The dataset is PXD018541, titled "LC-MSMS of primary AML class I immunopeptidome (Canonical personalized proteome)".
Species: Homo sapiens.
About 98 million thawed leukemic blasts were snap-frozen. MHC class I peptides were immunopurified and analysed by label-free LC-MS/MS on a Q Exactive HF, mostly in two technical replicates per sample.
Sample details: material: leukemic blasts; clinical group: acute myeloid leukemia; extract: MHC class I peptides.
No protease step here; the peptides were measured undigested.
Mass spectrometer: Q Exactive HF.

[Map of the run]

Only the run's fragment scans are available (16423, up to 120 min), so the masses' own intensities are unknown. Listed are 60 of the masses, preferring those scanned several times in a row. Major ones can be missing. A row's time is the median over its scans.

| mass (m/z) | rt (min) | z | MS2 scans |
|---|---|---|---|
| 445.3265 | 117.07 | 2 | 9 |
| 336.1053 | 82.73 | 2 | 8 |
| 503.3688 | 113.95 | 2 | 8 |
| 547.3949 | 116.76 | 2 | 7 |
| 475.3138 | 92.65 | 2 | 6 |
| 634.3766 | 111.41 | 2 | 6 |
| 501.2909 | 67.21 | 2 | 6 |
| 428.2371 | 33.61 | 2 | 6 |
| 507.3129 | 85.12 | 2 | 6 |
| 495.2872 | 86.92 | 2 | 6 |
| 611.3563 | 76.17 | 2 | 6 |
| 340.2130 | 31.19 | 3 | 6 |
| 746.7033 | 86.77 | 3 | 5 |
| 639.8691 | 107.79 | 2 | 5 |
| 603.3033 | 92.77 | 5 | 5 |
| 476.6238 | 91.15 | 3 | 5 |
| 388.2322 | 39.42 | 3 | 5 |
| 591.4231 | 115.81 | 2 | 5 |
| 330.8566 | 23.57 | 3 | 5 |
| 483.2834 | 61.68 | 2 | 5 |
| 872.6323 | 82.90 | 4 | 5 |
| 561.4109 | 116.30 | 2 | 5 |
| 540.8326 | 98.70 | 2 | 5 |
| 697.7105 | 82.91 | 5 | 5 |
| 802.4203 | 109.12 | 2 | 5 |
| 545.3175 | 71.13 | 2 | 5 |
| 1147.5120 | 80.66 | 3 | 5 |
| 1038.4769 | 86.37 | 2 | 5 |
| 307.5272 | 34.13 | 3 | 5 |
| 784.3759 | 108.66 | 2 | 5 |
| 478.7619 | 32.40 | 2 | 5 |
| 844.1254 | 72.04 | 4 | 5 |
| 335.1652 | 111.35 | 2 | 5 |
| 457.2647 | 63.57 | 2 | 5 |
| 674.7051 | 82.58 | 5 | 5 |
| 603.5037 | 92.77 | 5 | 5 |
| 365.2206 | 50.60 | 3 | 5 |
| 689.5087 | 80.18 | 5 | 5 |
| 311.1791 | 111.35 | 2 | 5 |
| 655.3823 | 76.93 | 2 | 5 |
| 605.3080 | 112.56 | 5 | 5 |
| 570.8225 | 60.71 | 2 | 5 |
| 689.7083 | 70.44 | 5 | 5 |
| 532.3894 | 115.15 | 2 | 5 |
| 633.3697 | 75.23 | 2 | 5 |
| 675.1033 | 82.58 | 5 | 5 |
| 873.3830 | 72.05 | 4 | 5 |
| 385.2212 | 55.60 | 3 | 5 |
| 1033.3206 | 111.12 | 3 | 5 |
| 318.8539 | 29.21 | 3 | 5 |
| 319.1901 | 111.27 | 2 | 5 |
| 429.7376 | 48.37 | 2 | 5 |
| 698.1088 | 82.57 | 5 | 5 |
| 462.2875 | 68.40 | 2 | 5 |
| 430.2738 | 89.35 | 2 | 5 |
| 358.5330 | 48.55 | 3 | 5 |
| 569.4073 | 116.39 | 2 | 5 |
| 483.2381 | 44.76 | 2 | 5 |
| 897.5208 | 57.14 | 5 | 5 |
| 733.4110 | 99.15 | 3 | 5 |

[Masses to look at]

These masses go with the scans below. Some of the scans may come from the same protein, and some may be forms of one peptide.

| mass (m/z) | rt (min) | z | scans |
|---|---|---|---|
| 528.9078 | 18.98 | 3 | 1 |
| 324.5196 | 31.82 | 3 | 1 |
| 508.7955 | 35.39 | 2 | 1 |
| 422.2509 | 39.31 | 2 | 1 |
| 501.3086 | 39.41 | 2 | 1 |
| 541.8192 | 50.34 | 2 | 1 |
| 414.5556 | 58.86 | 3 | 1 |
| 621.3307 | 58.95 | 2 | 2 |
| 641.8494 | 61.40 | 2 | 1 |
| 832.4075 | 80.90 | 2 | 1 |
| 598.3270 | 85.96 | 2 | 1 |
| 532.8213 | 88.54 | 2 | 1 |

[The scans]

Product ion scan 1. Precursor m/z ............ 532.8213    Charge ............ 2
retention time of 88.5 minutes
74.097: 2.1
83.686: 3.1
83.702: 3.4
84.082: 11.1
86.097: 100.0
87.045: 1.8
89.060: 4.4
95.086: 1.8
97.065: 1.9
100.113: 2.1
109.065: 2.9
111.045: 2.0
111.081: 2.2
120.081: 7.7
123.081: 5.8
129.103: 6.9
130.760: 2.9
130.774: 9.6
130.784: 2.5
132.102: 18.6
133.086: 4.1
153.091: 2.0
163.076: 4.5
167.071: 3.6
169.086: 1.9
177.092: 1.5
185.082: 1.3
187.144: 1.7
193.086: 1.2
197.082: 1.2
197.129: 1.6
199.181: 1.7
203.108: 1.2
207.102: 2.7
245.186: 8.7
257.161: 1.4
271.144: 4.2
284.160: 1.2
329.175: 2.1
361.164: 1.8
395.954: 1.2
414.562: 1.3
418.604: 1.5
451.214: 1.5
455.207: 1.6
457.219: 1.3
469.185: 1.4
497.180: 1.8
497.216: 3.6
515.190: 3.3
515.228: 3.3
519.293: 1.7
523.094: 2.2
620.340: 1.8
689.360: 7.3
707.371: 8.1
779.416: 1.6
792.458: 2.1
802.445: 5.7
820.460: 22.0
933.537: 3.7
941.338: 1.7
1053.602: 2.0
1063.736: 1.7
Interpreted peaks: 84.08 (Imm-K-NH3), 86.10 (Imm-L/I), 132.10 (y1), 245.19 (y2), 257.16 (b2), 519.29 (b4), 620.34 (b5), 689.36 (b6-H2O), 707.37 (b6), 792.46 (a7), 802.45 (b7-H2O), 820.46 (b7), 933.54 (b8)
Interpretation: KQYVTSLLL
How sure: 99%
Close rivals: none

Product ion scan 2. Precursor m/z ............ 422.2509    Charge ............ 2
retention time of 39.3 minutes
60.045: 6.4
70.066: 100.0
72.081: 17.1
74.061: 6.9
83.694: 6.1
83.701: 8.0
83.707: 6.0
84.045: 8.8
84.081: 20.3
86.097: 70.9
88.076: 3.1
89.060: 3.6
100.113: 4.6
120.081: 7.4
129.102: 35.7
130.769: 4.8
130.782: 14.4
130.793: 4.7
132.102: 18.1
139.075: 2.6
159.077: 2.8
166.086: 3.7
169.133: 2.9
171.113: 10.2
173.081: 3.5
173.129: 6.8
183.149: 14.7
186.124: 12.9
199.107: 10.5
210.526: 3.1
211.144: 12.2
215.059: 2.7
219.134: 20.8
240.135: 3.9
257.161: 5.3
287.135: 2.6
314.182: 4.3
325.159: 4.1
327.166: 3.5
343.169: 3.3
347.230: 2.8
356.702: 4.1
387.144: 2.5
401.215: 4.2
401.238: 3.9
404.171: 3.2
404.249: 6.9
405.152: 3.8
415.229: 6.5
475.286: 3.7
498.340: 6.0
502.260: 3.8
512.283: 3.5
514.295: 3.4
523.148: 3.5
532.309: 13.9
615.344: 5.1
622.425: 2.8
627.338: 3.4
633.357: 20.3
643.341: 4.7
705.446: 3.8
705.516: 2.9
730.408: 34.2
Interpreted peaks: 60.05 (Imm-S), 70.07 (Imm-P), 74.06 (Imm-T), 84.08 (Imm-K-NH3), 86.10 (Imm-L/I), 132.10 (y1), 159.08 (internal TG), 171.11 (internal PT-CO), 183.15 (a2), 186.12 (internal GK), 199.11 (internal PT), 211.14 (b2), 219.13 (y2), 257.16 (internal AGK), 287.14 (internal TGAG), 314.18 (internal GAGK), 327.17 (internal PTGA), 347.23 (y3), 356.70 (b8^2), 404.25 (y4), 475.29 (y5), 512.28 (internal PTGAGK), 514.30 (y6-H2O), 532.31 (y6), 615.34 (y7-H2O), 633.36 (y7), 730.41 (y8)
Interpretation: LPTGAGKSL
How sure: 99%
Close rivals: none

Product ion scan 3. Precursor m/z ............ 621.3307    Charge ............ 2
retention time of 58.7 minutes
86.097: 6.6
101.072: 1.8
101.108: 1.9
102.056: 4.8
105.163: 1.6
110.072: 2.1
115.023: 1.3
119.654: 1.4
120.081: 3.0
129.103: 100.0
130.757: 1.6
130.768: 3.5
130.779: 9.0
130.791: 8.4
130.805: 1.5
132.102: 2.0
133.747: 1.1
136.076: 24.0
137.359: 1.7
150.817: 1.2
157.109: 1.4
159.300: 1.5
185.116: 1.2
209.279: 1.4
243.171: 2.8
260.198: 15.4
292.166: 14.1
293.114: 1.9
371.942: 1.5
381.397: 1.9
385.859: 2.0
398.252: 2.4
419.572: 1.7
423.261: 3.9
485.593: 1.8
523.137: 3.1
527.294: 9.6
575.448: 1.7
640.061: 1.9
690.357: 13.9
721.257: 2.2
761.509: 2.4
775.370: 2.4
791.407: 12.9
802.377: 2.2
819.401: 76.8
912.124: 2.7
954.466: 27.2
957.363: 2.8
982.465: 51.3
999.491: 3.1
Interpreted peaks: 86.10 (Imm-L/I), 101.07 (Imm-Q), 101.11 (Imm-K), 102.06 (Imm-E), 132.10 (y1), 136.08 (Imm-Y), 243.17 (y2-NH3), 260.20 (y2), 292.17 (internal YK), 293.11 (internal EY), 398.25 (b3), 423.26 (y3), 527.29 (b4), 690.36 (b5), 791.41 (a6), 802.38 (b6-NH3), 819.40 (b6), 954.47 (a7), 982.47 (b7)
Interpretation: RQIEYEYKL
How sure: 99%
Close rivals: none

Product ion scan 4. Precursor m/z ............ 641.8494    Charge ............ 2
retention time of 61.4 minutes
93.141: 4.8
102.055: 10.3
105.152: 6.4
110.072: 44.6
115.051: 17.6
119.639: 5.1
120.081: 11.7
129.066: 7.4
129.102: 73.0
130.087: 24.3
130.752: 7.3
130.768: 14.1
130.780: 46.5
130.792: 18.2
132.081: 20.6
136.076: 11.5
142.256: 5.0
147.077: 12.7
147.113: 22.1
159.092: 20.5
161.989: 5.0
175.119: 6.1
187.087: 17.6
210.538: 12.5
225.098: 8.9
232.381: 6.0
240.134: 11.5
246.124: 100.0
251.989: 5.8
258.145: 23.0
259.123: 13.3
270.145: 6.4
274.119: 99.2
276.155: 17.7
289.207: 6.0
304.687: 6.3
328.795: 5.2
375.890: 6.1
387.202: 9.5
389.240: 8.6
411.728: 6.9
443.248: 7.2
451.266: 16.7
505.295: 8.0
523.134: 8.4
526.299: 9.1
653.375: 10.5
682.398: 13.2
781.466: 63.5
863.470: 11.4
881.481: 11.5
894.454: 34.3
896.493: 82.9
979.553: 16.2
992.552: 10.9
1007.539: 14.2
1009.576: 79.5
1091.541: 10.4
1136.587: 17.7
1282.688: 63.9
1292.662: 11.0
Interpreted peaks: 102.06 (Imm-E), 110.07 (Imm-H), 129.10 (y1-H2O), 130.09 (y1-NH3), 147.11 (y1), 159.09 (Imm-W), 246.12 (a2), 258.15 (y2-H2O), 274.12 (b2), 276.16 (y2), 387.20 (b3), 389.24 (y3), 505.30 (y8^2), 526.30 (y4), 682.40 (y5), 781.47 (y6), 894.45 (b7), 896.49 (y7), 992.55 (y8-NH3), 1007.54 (b8), 1009.58 (y8), 1136.59 (b9), 1282.69 (precursor)
Interpretation: SWLDVRHIEK
How sure: 99%
Close rivals: none

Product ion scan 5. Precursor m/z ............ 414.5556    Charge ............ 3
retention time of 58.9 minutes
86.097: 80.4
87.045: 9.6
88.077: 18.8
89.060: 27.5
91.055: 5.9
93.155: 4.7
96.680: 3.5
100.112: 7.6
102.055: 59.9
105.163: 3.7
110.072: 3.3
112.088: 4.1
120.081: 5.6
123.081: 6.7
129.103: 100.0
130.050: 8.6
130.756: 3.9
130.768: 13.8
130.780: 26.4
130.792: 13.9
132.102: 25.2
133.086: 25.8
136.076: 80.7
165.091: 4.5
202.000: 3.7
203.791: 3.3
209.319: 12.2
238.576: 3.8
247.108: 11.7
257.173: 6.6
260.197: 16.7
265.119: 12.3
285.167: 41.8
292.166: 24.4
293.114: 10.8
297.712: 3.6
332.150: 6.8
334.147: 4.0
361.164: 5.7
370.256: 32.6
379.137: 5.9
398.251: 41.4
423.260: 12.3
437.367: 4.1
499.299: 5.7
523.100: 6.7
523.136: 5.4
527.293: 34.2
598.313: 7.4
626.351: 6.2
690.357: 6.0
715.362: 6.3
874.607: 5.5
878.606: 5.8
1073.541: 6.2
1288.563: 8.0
The same neutral mass as scan 3, in a different charge state and at about the same time. Recurring here: scan 3's b3, b4, b5, y1, y2 and y3.
Interpreted peaks: 86.10 (Imm-L/I), 102.06 (Imm-E), 112.09 (Imm-R-NH3), 132.10 (y1), 136.08 (Imm-Y), 257.17 (a2), 260.20 (y2), 265.12 (internal EY-CO), 285.17 (b2), 292.17 (internal YK), 293.11 (internal EY), 370.26 (a3), 398.25 (b3), 423.26 (y3), 499.30 (a4), 527.29 (b4), 690.36 (b5), 715.36 (y5)
Interpretation: RQIEYEYKL
How sure: 99%
Close rivals: none

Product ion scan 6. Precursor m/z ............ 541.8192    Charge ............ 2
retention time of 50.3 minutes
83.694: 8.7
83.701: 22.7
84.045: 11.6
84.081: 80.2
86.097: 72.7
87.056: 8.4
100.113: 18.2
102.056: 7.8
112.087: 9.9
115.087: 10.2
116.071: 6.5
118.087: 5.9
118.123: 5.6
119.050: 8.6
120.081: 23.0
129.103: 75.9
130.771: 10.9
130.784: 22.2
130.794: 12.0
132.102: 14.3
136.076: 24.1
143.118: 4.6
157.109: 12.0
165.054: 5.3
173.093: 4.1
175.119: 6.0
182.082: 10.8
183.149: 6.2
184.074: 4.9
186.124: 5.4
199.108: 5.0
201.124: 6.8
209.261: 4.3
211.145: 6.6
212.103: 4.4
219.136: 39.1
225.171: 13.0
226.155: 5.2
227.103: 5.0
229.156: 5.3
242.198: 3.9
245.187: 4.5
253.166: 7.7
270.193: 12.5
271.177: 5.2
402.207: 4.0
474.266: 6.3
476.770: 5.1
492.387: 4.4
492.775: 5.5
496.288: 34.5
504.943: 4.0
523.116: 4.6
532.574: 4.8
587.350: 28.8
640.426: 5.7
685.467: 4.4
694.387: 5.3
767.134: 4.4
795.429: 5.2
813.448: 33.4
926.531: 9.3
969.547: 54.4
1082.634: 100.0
Interpreted peaks: 84.05 (Imm-E-H2O), 86.10 (Imm-L/I), 102.06 (Imm-E), 112.09 (Imm-R-NH3), 132.10 (y1), 242.20 (a2), 253.17 (b2-NH3), 270.19 (b2), 271.18 (y2-NH3), 496.29 (b4), 587.35 (y5), 694.39 (b6), 795.43 (b7), 813.45 (y7), 926.53 (y8), 1082.63 (precursor)
Interpretation: RLPEPTTRL
How sure: 99%
Close rivals: none

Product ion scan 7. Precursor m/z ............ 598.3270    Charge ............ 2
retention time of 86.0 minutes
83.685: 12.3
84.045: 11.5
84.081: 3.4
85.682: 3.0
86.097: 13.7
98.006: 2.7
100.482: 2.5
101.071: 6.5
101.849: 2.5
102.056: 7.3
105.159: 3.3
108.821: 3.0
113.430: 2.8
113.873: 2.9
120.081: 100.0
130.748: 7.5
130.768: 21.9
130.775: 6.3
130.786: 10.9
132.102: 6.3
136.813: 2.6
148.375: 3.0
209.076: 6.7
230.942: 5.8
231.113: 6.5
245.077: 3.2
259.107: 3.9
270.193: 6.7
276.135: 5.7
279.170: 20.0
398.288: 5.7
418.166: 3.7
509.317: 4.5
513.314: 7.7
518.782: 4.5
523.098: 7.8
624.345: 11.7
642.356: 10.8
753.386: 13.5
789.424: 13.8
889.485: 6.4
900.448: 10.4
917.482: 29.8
Interpreted peaks: 84.05 (Imm-E-H2O), 84.08 (Imm-K-NH3), 86.10 (Imm-L/I), 101.07 (Imm-Q), 102.06 (Imm-E), 120.08 (Imm-F), 132.10 (y1), 245.08 (internal DE), 270.19 (b2), 276.14 (internal FQ), 279.17 (y2), 398.29 (b3), 513.31 (b4), 624.35 (b5-H2O), 642.36 (b5), 789.42 (b6), 889.49 (a7), 900.45 (b7-NH3), 917.48 (b7)
Interpretation: RIKDEFQFL
How sure: 99%
Close rivals: none

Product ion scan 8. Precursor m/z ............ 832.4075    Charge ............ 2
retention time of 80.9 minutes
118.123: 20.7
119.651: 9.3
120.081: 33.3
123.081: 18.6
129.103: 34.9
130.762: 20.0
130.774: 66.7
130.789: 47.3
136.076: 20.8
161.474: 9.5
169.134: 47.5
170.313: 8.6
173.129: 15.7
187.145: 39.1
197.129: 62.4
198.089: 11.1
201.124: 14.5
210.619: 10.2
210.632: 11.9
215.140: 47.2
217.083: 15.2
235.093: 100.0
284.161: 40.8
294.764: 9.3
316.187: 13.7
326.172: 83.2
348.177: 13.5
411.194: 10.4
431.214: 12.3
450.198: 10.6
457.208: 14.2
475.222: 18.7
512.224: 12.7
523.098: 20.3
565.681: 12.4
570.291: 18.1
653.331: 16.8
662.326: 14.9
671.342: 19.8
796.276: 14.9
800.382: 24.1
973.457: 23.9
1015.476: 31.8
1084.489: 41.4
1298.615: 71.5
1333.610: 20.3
Interpreted peaks: 120.08 (Imm-F), 169.13 (a2), 173.13 (internal SL-CO), 187.15 (internal LT-CO), 197.13 (b2), 201.12 (internal SL), 215.14 (internal LT), 217.08 (y2-H2O), 235.09 (y2), 316.19 (internal TLT), 326.17 (b3), 348.18 (y3), 431.21 (y4-H2O), 475.22 (internal EPFT), 570.29 (b5), 653.33 (b6-H2O), 671.34 (b6), 800.38 (b7), 1015.48 (b9), 1084.49 (b10-H2O)
Interpretation: PVEPFTESQSLTLTD
How sure: 99%
Close rivals: none

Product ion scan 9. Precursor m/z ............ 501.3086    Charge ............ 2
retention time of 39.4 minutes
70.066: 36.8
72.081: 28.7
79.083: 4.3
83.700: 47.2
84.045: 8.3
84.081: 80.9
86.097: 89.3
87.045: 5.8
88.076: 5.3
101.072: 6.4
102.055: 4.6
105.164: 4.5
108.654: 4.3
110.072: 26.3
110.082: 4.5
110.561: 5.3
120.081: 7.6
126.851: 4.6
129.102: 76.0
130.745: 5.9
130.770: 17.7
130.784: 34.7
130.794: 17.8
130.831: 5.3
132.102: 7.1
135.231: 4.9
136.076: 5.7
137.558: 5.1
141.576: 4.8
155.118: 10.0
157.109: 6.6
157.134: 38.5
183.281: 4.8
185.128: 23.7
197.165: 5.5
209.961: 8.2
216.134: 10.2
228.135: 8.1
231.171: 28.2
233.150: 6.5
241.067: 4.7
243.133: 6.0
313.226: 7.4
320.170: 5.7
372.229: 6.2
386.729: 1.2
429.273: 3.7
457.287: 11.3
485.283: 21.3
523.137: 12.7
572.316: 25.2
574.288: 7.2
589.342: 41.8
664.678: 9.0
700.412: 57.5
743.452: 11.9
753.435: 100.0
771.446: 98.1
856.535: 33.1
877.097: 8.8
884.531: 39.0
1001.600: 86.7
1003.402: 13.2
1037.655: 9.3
Interpreted peaks: 72.08 (Imm-V), 84.05 (Imm-Q-NH3), 84.08 (Imm-K-NH3), 86.10 (Imm-L/I), 101.07 (Imm-Q), 231.17 (y2), 313.23 (internal KAL), 457.29 (a4), 485.28 (b4), 572.32 (b5), 700.41 (b6), 743.45 (a7), 753.44 (b7-H2O), 771.45 (b7), 856.54 (a8), 884.53 (b8)
Interpretation: RQSISKALV
How sure: 90%
Close rivals: none

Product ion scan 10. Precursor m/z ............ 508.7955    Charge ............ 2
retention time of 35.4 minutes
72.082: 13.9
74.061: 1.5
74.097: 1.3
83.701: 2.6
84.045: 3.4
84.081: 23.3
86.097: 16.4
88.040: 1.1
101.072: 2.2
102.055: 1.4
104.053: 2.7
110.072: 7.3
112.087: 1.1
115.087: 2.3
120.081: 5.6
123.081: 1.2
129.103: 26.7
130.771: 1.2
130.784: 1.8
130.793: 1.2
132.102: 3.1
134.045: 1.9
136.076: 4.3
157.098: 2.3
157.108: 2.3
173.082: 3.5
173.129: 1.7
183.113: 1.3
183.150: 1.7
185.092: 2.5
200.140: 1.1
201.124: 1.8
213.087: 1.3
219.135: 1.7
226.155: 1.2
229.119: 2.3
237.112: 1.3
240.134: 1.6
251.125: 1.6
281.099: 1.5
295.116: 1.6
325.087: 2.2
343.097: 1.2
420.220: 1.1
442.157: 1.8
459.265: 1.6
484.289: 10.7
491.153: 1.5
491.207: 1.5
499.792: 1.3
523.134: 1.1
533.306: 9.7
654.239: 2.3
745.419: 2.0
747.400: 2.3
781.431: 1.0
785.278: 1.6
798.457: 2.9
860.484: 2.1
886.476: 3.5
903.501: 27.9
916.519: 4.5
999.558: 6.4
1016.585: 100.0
Interpreted peaks: 72.08 (Imm-V), 86.10 (Imm-L/I), 88.04 (Imm-D), 112.09 (Imm-R-NH3), 132.10 (y1), 201.12 (y2-H2O), 219.14 (y2), 484.29 (b4), 499.79 (precursor-H2O^2), 533.31 (y5), 747.40 (y7), 781.43 (b7-NH3), 798.46 (b7), 860.48 (y8), 1016.59 (precursor)
Interpretation: RIVDSARSI
How sure: 99%
Close rivals: none

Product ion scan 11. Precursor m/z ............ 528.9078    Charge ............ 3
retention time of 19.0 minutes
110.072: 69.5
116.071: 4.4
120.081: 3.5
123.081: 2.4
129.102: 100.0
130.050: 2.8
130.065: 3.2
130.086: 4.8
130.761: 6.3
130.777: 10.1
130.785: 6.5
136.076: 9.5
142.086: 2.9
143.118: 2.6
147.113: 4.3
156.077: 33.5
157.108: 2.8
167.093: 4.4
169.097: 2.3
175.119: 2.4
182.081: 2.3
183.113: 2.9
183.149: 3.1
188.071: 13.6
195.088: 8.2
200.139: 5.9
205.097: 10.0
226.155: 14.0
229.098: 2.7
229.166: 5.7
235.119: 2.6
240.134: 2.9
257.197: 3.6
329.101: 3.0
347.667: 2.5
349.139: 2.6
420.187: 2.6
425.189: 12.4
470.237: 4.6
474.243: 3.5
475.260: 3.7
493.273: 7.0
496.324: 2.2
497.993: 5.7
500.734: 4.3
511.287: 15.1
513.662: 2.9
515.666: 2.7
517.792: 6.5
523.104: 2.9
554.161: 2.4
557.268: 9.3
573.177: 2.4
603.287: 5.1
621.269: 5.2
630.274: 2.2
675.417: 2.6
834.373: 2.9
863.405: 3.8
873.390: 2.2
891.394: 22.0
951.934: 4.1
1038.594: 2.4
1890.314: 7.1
Interpreted peaks: 110.07 (Imm-H), 136.08 (Imm-Y), 156.08 (y1), 195.09 (y2-H2O), 347.67 (y7^2), 470.24 (y5), 474.24 (b4), 557.27 (y6), 603.29 (b5), 621.27 (b13-H2O^2), 630.27 (b13^2), 834.37 (b8), 863.41 (a9), 873.39 (b9-H2O), 891.39 (b9)
Interpretation: RGPYESGSGHSSGLGH
How sure: 99%
Close rivals: none

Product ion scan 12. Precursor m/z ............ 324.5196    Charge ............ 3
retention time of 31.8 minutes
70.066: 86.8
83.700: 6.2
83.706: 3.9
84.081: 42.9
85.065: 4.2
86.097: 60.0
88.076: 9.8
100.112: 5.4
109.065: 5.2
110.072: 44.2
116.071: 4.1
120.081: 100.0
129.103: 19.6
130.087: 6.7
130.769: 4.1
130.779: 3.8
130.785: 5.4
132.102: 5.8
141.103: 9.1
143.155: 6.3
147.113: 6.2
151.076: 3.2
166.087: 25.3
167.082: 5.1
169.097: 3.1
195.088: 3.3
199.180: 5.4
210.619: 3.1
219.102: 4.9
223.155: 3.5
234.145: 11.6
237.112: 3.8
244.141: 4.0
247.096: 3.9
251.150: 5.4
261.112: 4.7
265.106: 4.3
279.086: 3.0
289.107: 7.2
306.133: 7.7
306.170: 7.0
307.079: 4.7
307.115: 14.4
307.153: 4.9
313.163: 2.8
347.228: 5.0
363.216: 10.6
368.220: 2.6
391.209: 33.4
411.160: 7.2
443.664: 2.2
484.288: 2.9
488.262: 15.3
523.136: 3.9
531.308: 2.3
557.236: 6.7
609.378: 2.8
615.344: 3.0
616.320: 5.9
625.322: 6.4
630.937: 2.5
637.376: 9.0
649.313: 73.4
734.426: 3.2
Interpreted peaks: 70.07 (Imm-P), 84.08 (Imm-K-NH3), 86.10 (Imm-L/I), 110.07 (Imm-H), 120.08 (Imm-F), 129.10 (y1-H2O), 130.09 (y1-NH3), 147.11 (y1), 223.16 (internal HL-CO), 234.15 (y2), 244.14 (b2), 251.15 (internal HL), 313.16 (b5^2), 347.23 (y3), 363.22 (a3), 391.21 (b3), 484.29 (y4), 488.26 (b4), 625.32 (b5)
Interpretation: RSFPHLSK
How sure: 99%
Close rivals: none

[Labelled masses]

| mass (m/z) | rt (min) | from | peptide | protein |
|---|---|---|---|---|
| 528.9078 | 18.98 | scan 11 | RGPYESGSGHSSGLGH | HRNR, a contaminant |
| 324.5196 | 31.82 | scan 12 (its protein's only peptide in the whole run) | RSFPHLSK | C1orf226 (rests on one peptide) |
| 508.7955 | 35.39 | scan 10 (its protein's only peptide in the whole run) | RIVDSARSI | RCL1 (rests on one peptide) |
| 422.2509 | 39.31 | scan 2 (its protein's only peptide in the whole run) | LPTGAGKSL | RECQL4 (rests on one peptide) |
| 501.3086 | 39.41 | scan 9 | RQSISKALV | RPS16 |
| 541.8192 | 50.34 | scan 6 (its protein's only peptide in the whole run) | RLPEPTTRL | RRS1 (rests on one peptide) |
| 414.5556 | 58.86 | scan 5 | RQIEYEYKL | LMNB1 |
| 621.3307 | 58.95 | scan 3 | RQIEYEYKL | LMNB1 |
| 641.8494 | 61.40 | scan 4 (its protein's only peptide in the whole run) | SWLDVRHIEK | IRAK3 (rests on one peptide) |
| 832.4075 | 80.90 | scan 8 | PVEPFTESQSLTLTD | CSN2 of Bos taurus, a contaminant |
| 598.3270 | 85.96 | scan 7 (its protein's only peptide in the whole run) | RIKDEFQFL | TLE3 (rests on one peptide) |
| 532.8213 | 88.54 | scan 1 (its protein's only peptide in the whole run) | KQYVTSLLL | STAT6 (rests on one peptide) |